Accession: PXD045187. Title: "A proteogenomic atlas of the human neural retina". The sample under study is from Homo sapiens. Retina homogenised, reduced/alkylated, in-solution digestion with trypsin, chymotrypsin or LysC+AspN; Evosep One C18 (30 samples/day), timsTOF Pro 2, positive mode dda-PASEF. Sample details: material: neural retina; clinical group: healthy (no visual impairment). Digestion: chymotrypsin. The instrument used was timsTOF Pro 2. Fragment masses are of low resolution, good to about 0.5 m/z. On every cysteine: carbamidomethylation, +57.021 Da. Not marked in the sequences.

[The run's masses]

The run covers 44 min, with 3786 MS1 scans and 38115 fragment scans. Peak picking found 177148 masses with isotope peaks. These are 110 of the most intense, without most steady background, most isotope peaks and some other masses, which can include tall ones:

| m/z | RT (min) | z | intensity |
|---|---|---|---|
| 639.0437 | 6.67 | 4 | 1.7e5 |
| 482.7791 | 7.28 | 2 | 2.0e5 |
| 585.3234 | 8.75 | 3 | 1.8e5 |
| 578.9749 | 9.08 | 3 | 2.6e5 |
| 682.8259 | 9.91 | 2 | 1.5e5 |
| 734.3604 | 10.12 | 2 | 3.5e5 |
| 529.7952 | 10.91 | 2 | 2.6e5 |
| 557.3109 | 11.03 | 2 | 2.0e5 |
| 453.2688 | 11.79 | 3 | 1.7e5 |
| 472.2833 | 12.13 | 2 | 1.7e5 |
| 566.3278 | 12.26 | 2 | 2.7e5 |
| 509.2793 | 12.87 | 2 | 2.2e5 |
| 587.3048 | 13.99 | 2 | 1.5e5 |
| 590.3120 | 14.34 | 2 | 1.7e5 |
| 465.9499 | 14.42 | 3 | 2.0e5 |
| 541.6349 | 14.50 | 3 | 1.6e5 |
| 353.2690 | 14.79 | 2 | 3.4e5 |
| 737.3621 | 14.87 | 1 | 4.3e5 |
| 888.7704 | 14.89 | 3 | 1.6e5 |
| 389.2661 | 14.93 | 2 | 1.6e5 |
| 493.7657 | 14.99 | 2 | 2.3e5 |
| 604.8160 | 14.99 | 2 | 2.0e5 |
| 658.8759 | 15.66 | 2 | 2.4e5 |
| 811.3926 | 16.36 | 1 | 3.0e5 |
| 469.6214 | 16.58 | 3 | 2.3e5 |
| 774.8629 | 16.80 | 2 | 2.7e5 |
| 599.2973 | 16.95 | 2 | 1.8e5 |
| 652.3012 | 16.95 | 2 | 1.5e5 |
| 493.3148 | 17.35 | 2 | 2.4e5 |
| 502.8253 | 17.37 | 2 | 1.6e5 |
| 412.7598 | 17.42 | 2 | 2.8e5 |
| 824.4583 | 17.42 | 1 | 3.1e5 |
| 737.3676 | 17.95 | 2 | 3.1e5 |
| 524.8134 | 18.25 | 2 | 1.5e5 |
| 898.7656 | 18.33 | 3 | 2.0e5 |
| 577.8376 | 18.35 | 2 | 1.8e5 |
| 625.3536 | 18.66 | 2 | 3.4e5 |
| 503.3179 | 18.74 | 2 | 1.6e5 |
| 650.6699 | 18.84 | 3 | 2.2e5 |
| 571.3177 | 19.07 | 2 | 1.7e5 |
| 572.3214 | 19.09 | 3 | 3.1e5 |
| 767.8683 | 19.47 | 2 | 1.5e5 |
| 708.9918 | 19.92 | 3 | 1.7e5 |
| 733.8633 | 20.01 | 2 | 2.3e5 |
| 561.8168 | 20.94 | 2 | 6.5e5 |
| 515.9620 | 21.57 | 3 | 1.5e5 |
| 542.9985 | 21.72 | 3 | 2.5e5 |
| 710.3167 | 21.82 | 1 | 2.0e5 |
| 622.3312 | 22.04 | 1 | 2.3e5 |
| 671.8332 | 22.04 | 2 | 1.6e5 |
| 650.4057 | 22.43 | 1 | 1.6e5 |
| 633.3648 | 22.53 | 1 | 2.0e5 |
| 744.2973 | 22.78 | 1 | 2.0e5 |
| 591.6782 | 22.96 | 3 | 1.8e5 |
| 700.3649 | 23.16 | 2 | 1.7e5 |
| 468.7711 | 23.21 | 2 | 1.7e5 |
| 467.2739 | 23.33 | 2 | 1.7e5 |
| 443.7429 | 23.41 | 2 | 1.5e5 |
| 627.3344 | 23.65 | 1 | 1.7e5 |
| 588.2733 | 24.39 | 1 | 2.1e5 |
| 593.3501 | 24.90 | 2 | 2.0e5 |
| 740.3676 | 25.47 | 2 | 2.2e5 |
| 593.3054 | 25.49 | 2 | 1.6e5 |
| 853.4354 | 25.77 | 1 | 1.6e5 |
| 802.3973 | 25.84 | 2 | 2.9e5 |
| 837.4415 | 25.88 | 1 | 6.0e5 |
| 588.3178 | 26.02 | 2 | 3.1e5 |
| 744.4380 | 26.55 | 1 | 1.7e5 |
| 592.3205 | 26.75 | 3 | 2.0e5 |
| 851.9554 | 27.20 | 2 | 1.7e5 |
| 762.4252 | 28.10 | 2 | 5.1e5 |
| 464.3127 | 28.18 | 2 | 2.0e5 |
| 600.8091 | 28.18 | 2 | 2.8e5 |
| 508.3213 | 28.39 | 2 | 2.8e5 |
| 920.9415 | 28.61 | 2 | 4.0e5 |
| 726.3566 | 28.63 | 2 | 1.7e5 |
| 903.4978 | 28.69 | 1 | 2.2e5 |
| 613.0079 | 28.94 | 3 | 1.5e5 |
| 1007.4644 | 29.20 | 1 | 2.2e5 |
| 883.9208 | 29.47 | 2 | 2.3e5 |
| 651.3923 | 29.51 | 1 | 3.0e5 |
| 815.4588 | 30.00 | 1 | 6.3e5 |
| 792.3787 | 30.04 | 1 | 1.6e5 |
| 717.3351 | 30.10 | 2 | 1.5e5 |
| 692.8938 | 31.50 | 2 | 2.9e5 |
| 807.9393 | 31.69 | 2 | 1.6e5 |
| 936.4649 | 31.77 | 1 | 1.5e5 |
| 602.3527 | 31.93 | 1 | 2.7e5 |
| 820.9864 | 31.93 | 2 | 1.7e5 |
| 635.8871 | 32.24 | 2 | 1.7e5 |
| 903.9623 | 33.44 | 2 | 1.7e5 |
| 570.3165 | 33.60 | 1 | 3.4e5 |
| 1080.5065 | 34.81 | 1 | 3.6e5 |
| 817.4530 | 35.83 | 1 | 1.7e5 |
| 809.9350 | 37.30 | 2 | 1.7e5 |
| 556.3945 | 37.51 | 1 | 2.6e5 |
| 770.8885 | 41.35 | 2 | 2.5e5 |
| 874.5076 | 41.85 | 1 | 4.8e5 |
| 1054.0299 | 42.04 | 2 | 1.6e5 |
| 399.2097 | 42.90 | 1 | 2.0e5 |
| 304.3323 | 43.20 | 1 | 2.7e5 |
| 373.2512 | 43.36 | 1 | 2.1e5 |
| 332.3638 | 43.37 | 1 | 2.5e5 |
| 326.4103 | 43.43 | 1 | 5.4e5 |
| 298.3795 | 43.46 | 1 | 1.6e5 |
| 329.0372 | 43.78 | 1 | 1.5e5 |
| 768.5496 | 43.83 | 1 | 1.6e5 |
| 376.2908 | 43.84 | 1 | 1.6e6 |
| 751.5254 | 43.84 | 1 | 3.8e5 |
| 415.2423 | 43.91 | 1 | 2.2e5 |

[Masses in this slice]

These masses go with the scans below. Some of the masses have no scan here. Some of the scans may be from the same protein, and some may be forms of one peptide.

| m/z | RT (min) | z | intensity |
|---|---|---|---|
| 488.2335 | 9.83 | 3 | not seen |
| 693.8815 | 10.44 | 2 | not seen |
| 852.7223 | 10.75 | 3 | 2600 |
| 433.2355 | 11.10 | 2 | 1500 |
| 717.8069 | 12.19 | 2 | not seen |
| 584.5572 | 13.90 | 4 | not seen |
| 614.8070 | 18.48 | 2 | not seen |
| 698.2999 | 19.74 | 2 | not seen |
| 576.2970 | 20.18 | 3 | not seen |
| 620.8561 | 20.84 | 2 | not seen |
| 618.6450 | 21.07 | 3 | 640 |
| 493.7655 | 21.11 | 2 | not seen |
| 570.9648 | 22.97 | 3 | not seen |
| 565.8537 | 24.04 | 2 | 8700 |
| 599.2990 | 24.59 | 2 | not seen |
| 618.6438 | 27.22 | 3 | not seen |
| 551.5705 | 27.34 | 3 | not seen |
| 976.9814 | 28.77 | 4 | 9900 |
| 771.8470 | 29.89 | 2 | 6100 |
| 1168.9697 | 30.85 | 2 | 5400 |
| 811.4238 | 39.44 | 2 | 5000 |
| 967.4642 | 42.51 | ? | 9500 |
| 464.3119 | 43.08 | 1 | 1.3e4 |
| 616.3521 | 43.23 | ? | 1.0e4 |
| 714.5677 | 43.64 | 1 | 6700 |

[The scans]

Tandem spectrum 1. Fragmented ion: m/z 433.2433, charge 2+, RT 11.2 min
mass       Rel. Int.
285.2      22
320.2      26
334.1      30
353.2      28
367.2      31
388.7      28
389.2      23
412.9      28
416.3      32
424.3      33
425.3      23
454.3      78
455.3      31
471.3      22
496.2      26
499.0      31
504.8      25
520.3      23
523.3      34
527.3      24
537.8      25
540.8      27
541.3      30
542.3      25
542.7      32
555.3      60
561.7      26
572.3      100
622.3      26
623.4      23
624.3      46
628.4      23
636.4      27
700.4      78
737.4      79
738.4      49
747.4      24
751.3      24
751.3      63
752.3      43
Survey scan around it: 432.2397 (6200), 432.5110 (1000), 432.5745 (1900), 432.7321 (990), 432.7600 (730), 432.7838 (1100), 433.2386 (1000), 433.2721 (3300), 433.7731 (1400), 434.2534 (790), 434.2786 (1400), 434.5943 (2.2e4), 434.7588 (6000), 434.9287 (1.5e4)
Potential peptides: unidentified

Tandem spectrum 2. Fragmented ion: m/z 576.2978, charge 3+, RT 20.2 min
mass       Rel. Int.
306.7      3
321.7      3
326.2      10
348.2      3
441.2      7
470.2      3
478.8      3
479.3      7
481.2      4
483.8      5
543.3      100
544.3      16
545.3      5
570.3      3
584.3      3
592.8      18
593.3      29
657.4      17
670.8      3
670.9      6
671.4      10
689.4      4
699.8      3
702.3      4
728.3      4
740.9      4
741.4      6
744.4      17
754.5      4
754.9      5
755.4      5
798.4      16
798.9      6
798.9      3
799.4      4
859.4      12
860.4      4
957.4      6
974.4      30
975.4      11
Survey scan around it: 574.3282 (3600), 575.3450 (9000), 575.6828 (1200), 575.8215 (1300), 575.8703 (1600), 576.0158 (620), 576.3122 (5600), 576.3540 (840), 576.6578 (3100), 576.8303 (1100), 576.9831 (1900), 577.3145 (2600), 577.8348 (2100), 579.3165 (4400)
Potential peptides:
- KM(ox)APVPLDDSNRPASL (prob. 0.99)
Peak annotations:
| m/z | ion |
|---|---|
| 657.4 | y6 |
| 744.4 | y7 |
| 859.4 | y8 |
| 974.4 | y9 |
| 670.9 | b12++ |
| 754.9 | b14++ |
| 798.4 | b15++ |
| 957.4 | y9-NH3 |
| 543.3 | y5 or b5 |
| 592.8 | y11++ or b11++ |
| 860.4 | y8 M+1 |
| 975.4 | y9 M+1 |

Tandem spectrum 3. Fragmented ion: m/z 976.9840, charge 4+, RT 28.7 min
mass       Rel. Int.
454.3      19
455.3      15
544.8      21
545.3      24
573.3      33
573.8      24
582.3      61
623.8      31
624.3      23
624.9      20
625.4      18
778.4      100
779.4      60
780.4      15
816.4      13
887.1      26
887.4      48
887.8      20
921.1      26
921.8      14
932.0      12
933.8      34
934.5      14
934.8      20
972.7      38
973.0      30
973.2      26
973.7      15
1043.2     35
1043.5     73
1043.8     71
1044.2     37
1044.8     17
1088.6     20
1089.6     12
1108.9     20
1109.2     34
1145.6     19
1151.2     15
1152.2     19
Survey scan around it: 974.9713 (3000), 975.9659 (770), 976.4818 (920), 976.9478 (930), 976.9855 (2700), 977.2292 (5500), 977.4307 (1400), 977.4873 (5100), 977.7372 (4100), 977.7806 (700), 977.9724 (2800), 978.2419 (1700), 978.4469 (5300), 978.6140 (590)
Potential peptides:
- LRSVGDGETVEFDVVEGEKGAEAANVTGPGGVPVQGSKY (prob. 0.90)
Peak annotations:
| m/z | ion |
|---|---|
| 454.3 | y4 |
| 582.3 | y5 |
| 778.4 | y7 |
| 934.5 | y9 |
| 1088.6 | y11 |
| 544.8 | y11++ |
| 1145.6 | y12 |
| 573.3 | y12++ |
| 623.8 | y13++ |
| 816.4 | b24+++ |
| 1108.9 | b34+++ |
| 887.4 | b26+++ or a9 |
| 921.1 | b27+++ or y20-H2O++ |
| 921.8 | y28+++ or y20-NH3++ |
| 1043.5 | b32+++ or b20-H2O++ |
| 972.7 | p-H2O++++ |
| 779.4 | y7 M+1 |
| 1089.6 | y11 M+1 |

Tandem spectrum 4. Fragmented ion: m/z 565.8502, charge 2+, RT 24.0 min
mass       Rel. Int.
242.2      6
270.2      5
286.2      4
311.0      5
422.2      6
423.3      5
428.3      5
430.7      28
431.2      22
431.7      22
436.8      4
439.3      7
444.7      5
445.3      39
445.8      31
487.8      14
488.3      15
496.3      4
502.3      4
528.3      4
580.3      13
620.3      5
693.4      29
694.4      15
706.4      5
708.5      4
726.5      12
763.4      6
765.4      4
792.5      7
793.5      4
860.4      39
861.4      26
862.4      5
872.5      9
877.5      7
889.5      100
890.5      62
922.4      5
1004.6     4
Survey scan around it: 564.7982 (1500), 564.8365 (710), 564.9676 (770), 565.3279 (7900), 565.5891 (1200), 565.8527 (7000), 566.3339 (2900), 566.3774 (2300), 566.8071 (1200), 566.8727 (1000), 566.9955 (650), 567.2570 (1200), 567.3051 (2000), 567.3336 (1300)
Potential peptides:
- KIPVIIERY (prob. 0.99)
Peak annotations:
| m/z | ion |
|---|---|
| 580.3 | y4 |
| 693.4 | y5 |
| 792.5 | y6 |
| 889.5 | y7 |
| 445.3 | y7++ |
| 242.2 | b2 |
| 793.5 | b7 |
| 872.5 | y7-NH3 |
| 694.4 | y5 M+1 |
| 890.5 | y7 M+1 |

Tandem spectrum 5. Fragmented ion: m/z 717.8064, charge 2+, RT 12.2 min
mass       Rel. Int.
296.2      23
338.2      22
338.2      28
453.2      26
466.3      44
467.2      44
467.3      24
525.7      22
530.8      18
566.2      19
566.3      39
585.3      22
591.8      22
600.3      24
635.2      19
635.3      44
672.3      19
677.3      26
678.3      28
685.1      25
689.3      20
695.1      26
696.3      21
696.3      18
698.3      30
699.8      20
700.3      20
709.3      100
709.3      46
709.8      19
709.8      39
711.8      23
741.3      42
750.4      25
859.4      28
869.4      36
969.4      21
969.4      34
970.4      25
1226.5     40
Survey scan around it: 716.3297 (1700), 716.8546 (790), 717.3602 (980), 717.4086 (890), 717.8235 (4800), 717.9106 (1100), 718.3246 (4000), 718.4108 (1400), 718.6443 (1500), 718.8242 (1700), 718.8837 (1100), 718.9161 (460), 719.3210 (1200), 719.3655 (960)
Potential peptides:
- HAEEVQCDGRSF (prob. 0.99)
Peak annotations:
| m/z | ion |
|---|---|
| 466.3 | y4 |
| 741.3 | y6 |
| 869.4 | y7 |
| 1226.5 | y10 |
| 338.2 | b3 |
| 467.2 | b4 |
| 566.3 | b5 |
| 969.4 | b8 |
| 591.8 | b10++ |
| 635.3 | b11++ |
| 677.3 | b6-NH3 |
| 970.4 | b8 M+1 |

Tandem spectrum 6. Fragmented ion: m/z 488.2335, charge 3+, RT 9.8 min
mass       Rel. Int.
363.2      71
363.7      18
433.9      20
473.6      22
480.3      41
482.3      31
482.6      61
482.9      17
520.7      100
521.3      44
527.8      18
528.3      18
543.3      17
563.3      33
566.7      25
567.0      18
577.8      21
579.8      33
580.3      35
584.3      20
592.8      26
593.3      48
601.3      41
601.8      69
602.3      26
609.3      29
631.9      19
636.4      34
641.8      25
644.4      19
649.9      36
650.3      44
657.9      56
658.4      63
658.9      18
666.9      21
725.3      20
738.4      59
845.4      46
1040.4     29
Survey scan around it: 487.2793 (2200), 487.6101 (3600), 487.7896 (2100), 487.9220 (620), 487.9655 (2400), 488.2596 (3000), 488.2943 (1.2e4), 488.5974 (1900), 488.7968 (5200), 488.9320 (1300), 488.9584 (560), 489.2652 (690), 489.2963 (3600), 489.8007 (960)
Potential peptides:
- SHRNTEEEGLKY (prob. 0.90)
Peak annotations:
| m/z | ion |
|---|---|
| 480.3 | y4 |
| 609.3 | y5 |
| 738.4 | y6 |
| 725.3 | b6 |
| 363.2 | b6++ |
| 1040.4 | b9 |
| 520.7 | b9++ |
| 482.6 | p-H2O+++ |

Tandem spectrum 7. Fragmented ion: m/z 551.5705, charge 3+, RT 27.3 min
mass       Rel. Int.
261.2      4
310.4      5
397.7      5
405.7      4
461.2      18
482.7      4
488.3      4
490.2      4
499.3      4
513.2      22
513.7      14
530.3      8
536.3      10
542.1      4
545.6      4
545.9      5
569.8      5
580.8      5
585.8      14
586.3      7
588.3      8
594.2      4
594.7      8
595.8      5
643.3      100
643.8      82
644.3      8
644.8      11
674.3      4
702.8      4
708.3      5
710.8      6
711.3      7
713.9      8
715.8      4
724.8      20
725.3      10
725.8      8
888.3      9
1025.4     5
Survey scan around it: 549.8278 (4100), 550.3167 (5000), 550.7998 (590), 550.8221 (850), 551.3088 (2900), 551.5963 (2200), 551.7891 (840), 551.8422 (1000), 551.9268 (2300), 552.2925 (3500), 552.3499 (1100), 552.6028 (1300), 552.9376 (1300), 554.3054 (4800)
Potential peptides:
- FLHDDRDDGVDYW (prob. 0.99)
Peak annotations:
| m/z | ion |
|---|---|
| 1025.4 | y8 |
| 261.2 | b2 |
| 536.3 | b9++ |
| 585.8 | b10++ |
| 643.3 | b11++ |
| 724.8 | b12++ |
| 715.8 | b12-H2O++ |
| 513.2 | b4 or y8++ |

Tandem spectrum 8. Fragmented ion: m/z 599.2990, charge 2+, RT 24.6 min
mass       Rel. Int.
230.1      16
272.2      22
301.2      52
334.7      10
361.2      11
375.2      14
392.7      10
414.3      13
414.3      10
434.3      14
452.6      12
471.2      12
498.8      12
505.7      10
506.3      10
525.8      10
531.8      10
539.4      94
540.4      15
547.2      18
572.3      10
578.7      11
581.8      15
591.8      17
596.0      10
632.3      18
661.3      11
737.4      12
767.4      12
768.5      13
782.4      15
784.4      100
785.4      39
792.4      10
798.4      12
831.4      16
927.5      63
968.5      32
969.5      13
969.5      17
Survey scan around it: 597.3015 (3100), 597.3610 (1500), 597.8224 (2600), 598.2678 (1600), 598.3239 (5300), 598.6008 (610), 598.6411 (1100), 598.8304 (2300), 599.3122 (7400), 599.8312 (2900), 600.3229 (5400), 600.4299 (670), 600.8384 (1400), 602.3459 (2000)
Potential peptides:
- TQALPDMVVSH (prob. 0.75)
- another sequence or form (prob. 0.25)
Peak annotations:
| m/z | ion |
|---|---|
| 572.3 | y5 |
| 784.4 | y7 |
| 392.7 | y7++ |
| 968.5 | y9 |
| 230.1 | b2 |
| 301.2 | b3 |
| 414.3 | b4 |
| 785.4 | y7 M+1 |
| 969.5 | y9 M+1 |

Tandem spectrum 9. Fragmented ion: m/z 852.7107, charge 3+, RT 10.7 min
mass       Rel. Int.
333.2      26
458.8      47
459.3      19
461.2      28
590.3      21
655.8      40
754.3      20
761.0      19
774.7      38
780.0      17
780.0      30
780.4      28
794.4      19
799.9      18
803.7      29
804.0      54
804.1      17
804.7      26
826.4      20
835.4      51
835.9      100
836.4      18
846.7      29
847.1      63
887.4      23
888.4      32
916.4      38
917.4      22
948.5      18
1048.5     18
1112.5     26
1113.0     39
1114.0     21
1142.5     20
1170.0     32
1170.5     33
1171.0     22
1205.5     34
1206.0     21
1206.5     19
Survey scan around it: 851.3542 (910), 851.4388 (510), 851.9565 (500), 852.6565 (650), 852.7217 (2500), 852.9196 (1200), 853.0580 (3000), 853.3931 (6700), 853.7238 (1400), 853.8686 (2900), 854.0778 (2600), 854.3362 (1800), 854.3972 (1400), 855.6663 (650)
Potential peptides:
- DGKETKAADPPAENSSAPEAEQGGAE (prob. 0.90)
Peak annotations:
| m/z | ion |
|---|---|
| 333.2 | y4 |
| 461.2 | y5 |
| 590.3 | y6 |
| 887.4 | y9 |
| 916.4 | b9 |
| 458.8 | b9++ |
| 655.8 | b13++ |
| 799.9 | b16++ |
| 835.4 | b17++ |
| 948.5 | b19++ |
| 1048.5 | b21++ |
| 1113.0 | b22++ |
| 1170.0 | b24++ |
| 780.4 | b24+++ |
| 1205.5 | b25++ |
| 804.0 | b25+++ |
| 826.4 | b17-H2O++ |
| 847.1 | p-H2O+++ |
| 917.4 | b9 M+1 |

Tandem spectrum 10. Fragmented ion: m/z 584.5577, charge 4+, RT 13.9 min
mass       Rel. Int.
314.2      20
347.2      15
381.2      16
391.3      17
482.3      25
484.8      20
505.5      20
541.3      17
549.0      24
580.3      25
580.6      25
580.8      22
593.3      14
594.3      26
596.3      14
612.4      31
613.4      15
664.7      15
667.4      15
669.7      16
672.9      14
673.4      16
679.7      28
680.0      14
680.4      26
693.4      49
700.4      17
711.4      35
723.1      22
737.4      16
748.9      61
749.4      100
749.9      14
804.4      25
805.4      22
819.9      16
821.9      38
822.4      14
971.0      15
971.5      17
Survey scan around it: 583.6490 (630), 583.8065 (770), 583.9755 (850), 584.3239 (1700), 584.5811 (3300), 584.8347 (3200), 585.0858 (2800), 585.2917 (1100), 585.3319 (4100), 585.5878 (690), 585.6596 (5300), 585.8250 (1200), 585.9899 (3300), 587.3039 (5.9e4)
Potential peptides:
- GIKPESVQPHRPTTNPNTSKF (prob. 0.99)
Peak annotations:
| m/z | ion |
|---|---|
| 381.2 | y3 |
| 482.3 | y4 |
| 596.3 | y5 |
| 693.4 | y6 |
| 505.5 | y9++ |
| 700.4 | y12++ |
| 748.9 | y13++ |
| 971.0 | y17++ |
| 680.0 | y18+++ |
| 612.4 | b6 |
| 711.4 | b7 |
| 821.9 | b15++ |
| 594.3 | b6-H2O |
| 347.2 | y6++ or b7-H2O++ |
| 580.3 | p-H2O++++ |
| 613.4 | b6 M+1 |

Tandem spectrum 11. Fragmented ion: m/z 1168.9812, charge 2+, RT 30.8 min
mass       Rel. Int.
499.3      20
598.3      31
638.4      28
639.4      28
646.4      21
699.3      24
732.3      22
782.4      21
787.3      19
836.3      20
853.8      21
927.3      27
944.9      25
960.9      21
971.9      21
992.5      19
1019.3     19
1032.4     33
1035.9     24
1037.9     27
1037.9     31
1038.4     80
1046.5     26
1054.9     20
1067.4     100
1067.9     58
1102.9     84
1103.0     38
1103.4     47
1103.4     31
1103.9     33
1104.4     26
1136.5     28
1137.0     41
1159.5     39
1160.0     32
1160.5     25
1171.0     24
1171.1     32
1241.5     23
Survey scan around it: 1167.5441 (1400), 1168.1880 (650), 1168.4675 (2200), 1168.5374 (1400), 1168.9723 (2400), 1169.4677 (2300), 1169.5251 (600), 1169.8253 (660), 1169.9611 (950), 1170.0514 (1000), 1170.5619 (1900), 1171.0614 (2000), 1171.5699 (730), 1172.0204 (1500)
Potential peptides: not identified

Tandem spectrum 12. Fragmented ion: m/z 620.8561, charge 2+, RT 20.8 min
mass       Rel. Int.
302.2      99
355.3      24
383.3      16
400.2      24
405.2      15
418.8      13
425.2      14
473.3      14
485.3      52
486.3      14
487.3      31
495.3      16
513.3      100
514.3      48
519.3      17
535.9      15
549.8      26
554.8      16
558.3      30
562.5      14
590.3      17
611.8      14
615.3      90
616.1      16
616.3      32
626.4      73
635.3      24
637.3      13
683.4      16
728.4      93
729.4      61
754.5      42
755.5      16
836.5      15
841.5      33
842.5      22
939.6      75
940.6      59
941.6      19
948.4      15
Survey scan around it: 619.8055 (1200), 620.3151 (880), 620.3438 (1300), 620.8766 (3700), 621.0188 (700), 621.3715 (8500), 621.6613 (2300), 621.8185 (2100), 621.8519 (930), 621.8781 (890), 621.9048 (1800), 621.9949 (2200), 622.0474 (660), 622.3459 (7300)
Potential peptides:
- AAEKIIGAGKPW (prob. 0.99)
Peak annotations:
| m/z | ion |
|---|---|
| 302.2 | y2 |
| 487.3 | y4 |
| 558.3 | y5 |
| 615.3 | y6 |
| 728.4 | y7 |
| 841.5 | y8 |
| 549.8 | y10++ |
| 400.2 | b4 |
| 513.3 | b5 |
| 626.4 | b6 |
| 683.4 | b7 |
| 754.5 | b8 |
| 939.6 | b10 |
| 383.3 | b4-NH3 |
| 495.3 | b5-H2O |
| 485.3 | y9++ or a5 |
| 611.8 | p-H2O++ |
| 755.5 | b8 M+1 |
| 842.5 | y8 M+1 |

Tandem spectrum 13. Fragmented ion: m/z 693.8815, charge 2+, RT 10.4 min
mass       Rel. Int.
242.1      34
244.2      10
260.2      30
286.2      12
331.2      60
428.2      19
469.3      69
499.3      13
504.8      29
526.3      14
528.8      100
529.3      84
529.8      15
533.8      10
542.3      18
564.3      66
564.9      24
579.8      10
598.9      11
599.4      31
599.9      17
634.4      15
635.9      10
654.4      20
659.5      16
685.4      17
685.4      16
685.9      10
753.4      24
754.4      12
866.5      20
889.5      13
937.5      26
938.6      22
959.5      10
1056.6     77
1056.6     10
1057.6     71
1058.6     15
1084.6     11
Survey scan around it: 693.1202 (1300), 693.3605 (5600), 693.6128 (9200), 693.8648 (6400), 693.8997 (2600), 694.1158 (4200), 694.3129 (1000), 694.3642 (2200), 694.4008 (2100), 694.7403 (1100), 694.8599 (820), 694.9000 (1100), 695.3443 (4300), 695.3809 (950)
Potential peptides:
- TSAAPAGGDKKVIAT (prob. 0.99)
Peak annotations:
| m/z | ion |
|---|---|
| 659.5 | y6 |
| 959.5 | y10 |
| 1056.6 | y11 |
| 528.8 | y11++ |
| 564.3 | y12++ |
| 599.9 | y13++ |
| 260.2 | b3 |
| 331.2 | b4 |
| 428.2 | b5 |
| 499.3 | b6 |
| 542.3 | b12++ |
| 598.9 | b13++ |
| 286.2 | y3-H2O |
| 242.1 | b3-H2O |
| 634.4 | b14++ or y14-H2O++ |

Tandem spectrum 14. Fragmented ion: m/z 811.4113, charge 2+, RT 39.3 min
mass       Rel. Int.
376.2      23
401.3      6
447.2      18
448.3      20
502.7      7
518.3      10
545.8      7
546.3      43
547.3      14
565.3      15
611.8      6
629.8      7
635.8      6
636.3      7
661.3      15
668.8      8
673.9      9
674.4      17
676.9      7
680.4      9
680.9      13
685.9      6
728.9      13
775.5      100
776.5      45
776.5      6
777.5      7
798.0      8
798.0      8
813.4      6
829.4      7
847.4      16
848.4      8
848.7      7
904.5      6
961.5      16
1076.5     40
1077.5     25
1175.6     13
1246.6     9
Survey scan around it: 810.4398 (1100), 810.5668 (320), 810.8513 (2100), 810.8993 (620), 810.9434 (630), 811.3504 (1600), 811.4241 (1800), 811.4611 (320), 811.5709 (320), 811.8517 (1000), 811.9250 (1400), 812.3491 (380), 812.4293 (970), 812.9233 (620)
Potential peptides:
- FDIAVDGEPLGRVSF (prob. 0.99)
Peak annotations:
| m/z | ion |
|---|---|
| 565.3 | y5 |
| 775.5 | y7 |
| 904.5 | y8 |
| 961.5 | y9 |
| 1076.5 | y10 |
| 1175.6 | y11 |
| 1246.6 | y12 |
| 680.4 | y13++ |
| 376.2 | b3 |
| 447.2 | b4 |
| 546.3 | b5 |
| 661.3 | b6 |
| 847.4 | b8 |
| 635.8 | b12++ |
| 829.4 | b8-H2O |
| 518.3 | a5 |
| 728.9 | b14++ or y14-H2O++ |
| 776.5 | y7 M+1 |
| 848.4 | b8 M+1 |
| 1077.5 | y10 M+1 |

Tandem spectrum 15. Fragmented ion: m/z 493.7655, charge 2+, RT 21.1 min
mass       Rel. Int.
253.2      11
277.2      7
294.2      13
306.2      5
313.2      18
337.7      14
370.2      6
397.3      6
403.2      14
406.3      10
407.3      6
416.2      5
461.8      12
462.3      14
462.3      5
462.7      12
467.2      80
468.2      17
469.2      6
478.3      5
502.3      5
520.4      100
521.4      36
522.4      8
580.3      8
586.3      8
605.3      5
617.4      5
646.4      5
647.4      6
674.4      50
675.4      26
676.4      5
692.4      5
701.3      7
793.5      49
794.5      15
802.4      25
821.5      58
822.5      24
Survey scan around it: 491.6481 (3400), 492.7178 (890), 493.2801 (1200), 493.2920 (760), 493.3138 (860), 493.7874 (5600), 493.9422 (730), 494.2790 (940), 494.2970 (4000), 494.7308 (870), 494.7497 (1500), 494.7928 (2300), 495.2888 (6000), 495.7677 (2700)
Potential peptides:
- HRIIPGFM(ox) (prob. 0.99)
Peak annotations:
| m/z | ion |
|---|---|
| 313.2 | y2 |
| 370.2 | y3 |
| 467.2 | y4 |
| 580.3 | y5 |
| 294.2 | b2 |
| 407.3 | b3 |
| 520.4 | b4 |
| 617.4 | b5 |
| 674.4 | b6 |
| 337.7 | b6++ |
| 821.5 | b7 |
| 277.2 | b2-NH3 |
| 502.3 | b4-H2O |
| 646.4 | a6 |
| 468.2 | y4 M+1 |
| 521.4 | b4 M+1 |
| 675.4 | b6 M+1 |
| 822.5 | b7 M+1 |

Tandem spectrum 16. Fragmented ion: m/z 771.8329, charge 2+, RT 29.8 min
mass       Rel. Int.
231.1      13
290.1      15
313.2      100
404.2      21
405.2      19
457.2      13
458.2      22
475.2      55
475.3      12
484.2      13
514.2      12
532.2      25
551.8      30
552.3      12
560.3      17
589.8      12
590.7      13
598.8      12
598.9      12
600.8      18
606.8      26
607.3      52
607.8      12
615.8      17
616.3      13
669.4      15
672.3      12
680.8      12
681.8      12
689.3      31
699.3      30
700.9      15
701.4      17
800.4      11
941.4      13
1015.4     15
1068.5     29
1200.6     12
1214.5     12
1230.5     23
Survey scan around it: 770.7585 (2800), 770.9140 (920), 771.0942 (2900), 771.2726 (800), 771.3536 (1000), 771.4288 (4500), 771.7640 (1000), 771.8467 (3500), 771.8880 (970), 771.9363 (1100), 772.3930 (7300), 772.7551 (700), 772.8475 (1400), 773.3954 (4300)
Potential peptides:
- SMANAGPNTNGSQFF (prob. 0.99)
Peak annotations:
| m/z | ion |
|---|---|
| 313.2 | y2 |
| 699.3 | y6 |
| 800.4 | y7 |
| 1068.5 | y10 |
| 290.1 | b3 |
| 404.2 | b4 |
| 475.2 | b5 |
| 532.2 | b6 |
| 1015.4 | b11 |
| 1230.5 | b13 |
| 457.2 | b5-H2O |
| 458.2 | b5-NH3 |
| 514.2 | b6-H2O |
| 941.4 | b10-NH3 |

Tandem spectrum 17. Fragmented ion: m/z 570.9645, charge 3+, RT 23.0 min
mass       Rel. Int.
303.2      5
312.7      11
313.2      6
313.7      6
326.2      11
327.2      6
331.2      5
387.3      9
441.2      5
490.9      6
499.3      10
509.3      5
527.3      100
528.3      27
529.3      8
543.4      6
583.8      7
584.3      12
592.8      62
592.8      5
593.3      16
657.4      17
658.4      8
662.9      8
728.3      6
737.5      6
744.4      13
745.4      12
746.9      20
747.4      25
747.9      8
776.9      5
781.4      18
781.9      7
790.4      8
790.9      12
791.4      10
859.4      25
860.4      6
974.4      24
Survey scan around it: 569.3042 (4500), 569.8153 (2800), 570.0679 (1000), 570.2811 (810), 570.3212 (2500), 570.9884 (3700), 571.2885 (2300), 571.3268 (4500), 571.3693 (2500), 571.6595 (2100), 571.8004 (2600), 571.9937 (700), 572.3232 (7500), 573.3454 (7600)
Relative to scan 2, this peptide measures about 16.00 Da lighter. Recurring here: that scan's y6, y7, y8 and y9. Moved by the same mass, divided by the ion's charge: scan 2's b12++ to 662.9, b14++ to 746.9, b15++ to 790.4.
Potential peptides:
- KMAPVPLDDSNRPASL (prob. 0.99)
Peak annotations:
| m/z | ion |
|---|---|
| 387.3 | y4 |
| 543.4 | y5 |
| 657.4 | y6 |
| 744.4 | y7 |
| 859.4 | y8 |
| 974.4 | y9 |
| 592.8 | y11++ |
| 331.2 | b3 |
| 527.3 | b5 |
| 312.7 | b6++ |
| 737.5 | b7 |
| 662.9 | b12++ |
| 746.9 | b14++ |
| 790.4 | b15++ |
| 583.8 | y11-H2O++ |
| 509.3 | b5-H2O |
| 781.4 | b15-H2O++ |
| 303.2 | a3 |
| 499.3 | a5 |
| 528.3 | b5 M+1 |
| 658.4 | y6 M+1 |
| 860.4 | y8 M+1 |

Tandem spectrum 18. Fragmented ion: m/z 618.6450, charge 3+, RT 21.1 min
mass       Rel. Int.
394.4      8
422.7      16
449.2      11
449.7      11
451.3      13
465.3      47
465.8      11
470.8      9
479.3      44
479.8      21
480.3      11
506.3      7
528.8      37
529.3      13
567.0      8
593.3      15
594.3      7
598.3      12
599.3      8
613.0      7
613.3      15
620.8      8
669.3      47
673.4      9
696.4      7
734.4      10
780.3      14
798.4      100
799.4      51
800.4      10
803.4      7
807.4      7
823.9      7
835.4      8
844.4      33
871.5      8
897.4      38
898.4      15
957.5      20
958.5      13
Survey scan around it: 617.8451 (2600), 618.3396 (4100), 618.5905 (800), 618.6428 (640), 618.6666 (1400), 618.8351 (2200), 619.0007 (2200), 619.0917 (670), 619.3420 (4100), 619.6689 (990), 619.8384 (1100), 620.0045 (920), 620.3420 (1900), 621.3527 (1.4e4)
Potential peptides:
- GKVKEGMNIVEAM(ox)ERF (prob. 0.90)
Peak annotations:
| m/z | ion |
|---|---|
| 451.3 | y3 |
| 598.3 | y4 |
| 669.3 | y5 |
| 798.4 | y6 |
| 897.4 | y7 |
| 449.2 | y7++ |
| 844.4 | b8 |
| 422.7 | b8++ |
| 957.5 | b9 |
| 479.3 | b9++ |
| 528.8 | b10++ |
| 593.3 | b11++ |
| 780.3 | y6-H2O |
| 613.0 | p-H2O+++ |
| 799.4 | y6 M+1 |
| 898.4 | y7 M+1 |
| 958.5 | b9 M+1 |

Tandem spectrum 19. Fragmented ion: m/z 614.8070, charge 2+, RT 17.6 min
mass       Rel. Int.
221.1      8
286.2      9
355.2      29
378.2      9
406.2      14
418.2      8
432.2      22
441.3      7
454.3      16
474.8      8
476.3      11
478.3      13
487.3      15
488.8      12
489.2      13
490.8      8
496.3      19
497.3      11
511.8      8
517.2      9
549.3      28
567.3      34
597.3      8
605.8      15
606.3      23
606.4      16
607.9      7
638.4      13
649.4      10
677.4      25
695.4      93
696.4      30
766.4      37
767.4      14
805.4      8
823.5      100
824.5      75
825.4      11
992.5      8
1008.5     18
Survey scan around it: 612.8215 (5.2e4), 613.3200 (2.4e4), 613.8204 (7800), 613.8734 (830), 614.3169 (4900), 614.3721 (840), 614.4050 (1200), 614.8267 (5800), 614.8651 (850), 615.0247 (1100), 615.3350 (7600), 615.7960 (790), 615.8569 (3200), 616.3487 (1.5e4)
Potential peptides:
- GYGQGAGALVHAQ (prob. 0.99)
Peak annotations:
| m/z | ion |
|---|---|
| 355.2 | y3 |
| 454.3 | y4 |
| 567.3 | y5 |
| 638.4 | y6 |
| 695.4 | y7 |
| 766.4 | y8 |
| 823.5 | y9 |
| 476.3 | y10++ |
| 1008.5 | y11 |
| 221.1 | b2 |
| 406.2 | b4 |
| 549.3 | y5-H2O |
| 677.4 | y7-H2O |
| 805.4 | y9-H2O |
| 517.2 | b6-NH3 |
| 378.2 | a4 |
| 605.8 | p-H2O++ |
| 696.4 | y7 M+1 |
| 767.4 | y8 M+1 |

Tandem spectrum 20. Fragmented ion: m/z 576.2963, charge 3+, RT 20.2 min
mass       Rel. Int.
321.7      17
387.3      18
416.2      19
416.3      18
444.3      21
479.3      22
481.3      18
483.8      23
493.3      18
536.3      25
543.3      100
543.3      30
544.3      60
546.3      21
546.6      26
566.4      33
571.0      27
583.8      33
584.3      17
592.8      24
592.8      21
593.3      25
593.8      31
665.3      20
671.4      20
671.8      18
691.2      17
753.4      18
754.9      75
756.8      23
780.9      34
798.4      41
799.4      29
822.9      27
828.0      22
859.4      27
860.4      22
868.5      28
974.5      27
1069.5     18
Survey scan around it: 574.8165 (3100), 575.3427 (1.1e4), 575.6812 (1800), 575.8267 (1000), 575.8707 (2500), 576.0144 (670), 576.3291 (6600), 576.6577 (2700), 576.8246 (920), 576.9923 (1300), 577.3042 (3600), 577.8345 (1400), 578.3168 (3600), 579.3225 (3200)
Same precursor as scan 2 and at about the same time. Recurring here: that scan's b14++, b15++, y8 and y9.
Potential peptides:
- KM(ox)APVPLDDSNRPASL (prob. 0.99)
Peak annotations:
| m/z | ion |
|---|---|
| 387.3 | y4 |
| 859.4 | y8 |
| 974.5 | y9 |
| 691.2 | y13++ |
| 444.3 | b4 |
| 753.4 | b7 |
| 868.5 | b8 |
| 754.9 | b14++ |
| 798.4 | b15++ |
| 1069.5 | y10-H2O |
| 416.2 | a4 |
| 543.3 | y5 or b5 |
| 583.8 | b11-H2O++ or y11-H2O++ |
| 592.8 | y11++ or b11++ |

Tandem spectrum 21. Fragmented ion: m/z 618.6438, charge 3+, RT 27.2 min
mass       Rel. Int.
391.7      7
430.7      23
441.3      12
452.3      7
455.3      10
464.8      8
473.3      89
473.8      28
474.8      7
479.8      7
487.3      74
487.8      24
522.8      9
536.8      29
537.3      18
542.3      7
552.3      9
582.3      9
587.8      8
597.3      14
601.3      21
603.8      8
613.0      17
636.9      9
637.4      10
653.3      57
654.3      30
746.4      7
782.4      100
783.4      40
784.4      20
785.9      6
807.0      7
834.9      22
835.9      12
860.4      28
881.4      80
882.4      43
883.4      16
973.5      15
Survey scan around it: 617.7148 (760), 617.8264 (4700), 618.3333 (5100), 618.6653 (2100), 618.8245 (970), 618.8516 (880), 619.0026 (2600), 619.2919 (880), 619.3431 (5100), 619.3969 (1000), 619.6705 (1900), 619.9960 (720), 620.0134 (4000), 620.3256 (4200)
Potential peptides:
- GKVKEGM(ox)NIVEAMERF (prob. 0.99)
Peak annotations:
| m/z | ion |
|---|---|
| 582.3 | y4 |
| 653.3 | y5 |
| 782.4 | y6 |
| 391.7 | y6++ |
| 881.4 | y7 |
| 441.3 | y7++ |
| 834.9 | y14++ |
| 542.3 | b5 |
| 746.4 | b7 |
| 860.4 | b8 |
| 430.7 | b8++ |
| 973.5 | b9 |
| 487.3 | b9++ |
| 536.8 | b10++ |
| 601.3 | b11++ |
| 636.9 | b12++ |
| 613.0 | p-H2O+++ |
| 654.3 | y5 M+1 |
| 783.4 | y6 M+1 |
| 882.4 | y7 M+1 |

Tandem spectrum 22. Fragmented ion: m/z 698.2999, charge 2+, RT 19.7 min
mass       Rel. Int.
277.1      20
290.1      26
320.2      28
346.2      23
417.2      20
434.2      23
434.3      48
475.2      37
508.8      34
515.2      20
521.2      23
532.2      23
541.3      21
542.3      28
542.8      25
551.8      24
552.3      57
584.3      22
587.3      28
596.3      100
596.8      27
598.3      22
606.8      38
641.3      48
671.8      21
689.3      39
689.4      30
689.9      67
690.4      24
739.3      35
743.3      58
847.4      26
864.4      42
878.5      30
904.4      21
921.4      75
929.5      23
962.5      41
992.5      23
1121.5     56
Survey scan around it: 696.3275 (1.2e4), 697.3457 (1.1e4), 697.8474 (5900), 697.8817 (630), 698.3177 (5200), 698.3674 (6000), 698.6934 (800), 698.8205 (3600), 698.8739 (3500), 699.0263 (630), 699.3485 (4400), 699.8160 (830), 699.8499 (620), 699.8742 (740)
Against scan 16, the neutral mass is about 147.07 Da lighter. Recurring here: that scan's b3, b5 and b6. Moved by the same mass: that scan's y6 to 552.3 (y5 here), y10 to 921.4 (y9 here).
Potential peptides:
- SMANAGPNTNGSQF (prob. 0.90)
Peak annotations:
| m/z | ion |
|---|---|
| 552.3 | y5 |
| 864.4 | y8 |
| 921.4 | y9 |
| 992.5 | y10 |
| 290.1 | b3 |
| 475.2 | b5 |
| 532.2 | b6 |
| 743.3 | b8 |
| 277.1 | y2-NH3 |
| 847.4 | y8-NH3 |
| 904.4 | y9-NH3 |
| 515.2 | b6-NH3 |
| 689.3 | p-H2O++ |

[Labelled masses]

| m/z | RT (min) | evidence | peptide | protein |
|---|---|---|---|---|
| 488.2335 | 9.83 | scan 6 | SHRNTEEEGLKY | BCLAF1 |
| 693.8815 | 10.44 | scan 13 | TSAAPAGGDKKVIAT | YBX1 |
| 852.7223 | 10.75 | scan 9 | DGKETKAADPPAENSSAPEAEQGGAE | YBX1 |
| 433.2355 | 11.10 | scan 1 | unassigned | - |
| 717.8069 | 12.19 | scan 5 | HAEEVQCDGRSF | CSRP2 |
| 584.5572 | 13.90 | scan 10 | GIKPESVQPHRPTTNPNTSKF | CSRP2 |
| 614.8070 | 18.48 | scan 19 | GYGQGAGALVHAQ | CSRP2 |
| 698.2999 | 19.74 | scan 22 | SMANAGPNTNGSQF | PPIA (or a close relative) |
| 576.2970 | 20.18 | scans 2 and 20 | KM(ox)APVPLDDSNRPASL | BCLAF1 |
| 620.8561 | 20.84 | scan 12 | AAEKIIGAGKPW | CSRP2 |
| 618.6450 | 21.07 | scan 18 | GKVKEGMNIVEAM(ox)ERF | PPIA |
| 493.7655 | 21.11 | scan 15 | HRIIPGFM(ox) | PPIA (or a close relative) |
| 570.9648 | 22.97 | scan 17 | KMAPVPLDDSNRPASL | BCLAF1 |
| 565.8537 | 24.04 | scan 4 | KIPVIIERY | MAP1LC3B2 (or a close relative) |
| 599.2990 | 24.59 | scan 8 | TQALPDMVVSH (uncertain) | NDRG1, if the peptide is right |
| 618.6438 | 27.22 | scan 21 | GKVKEGM(ox)NIVEAMERF | PPIA |
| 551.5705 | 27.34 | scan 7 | FLHDDRDDGVDYW | BCLAF1 |
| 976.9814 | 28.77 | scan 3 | LRSVGDGETVEFDVVEGEKGAEAANVTGPGGVPVQGSKY | YBX1 |
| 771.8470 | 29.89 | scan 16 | SMANAGPNTNGSQFF | PPIA (or a close relative) |
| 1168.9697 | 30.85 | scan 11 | unassigned | - |
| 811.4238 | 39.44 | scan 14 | FDIAVDGEPLGRVSF | PPIA |
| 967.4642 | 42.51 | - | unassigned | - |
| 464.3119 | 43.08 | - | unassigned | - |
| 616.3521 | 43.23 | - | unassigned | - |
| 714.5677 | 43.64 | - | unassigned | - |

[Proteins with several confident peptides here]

- Scans 2, 6, 7, 17 and 20: 3 peptides of Bcl-2-associated transcription factor 1 (BCLAF1, Q9NYF8). These scans cover residues 427-438, 550-565 and 847-859 of its 920 residues.
- Scans 3, 9 and 13: 3 peptides of Y-box-binding protein 1 (YBX1, P67809). These scans cover residues 43-57, 100-138 and 299-324 of its 324 residues.
- Scans 5, 10, 12 and 19: 4 peptides of Cysteine and glycine-rich protein 2 (CSRP2, Q16527). These scans cover residues 19-30, 89-109, 128-139 and 181-193 of its 193 residues.
- Scans 14, 15, 16, 18, 21 and 22: 5 peptides of Peptidyl-prolyl cis-trans isomerase A (PPIA, P62937). These scans cover residues 8-22, 54-61, 99-113 and 130-145 of its 165 residues. 3 of the peptides could also come from a close relative.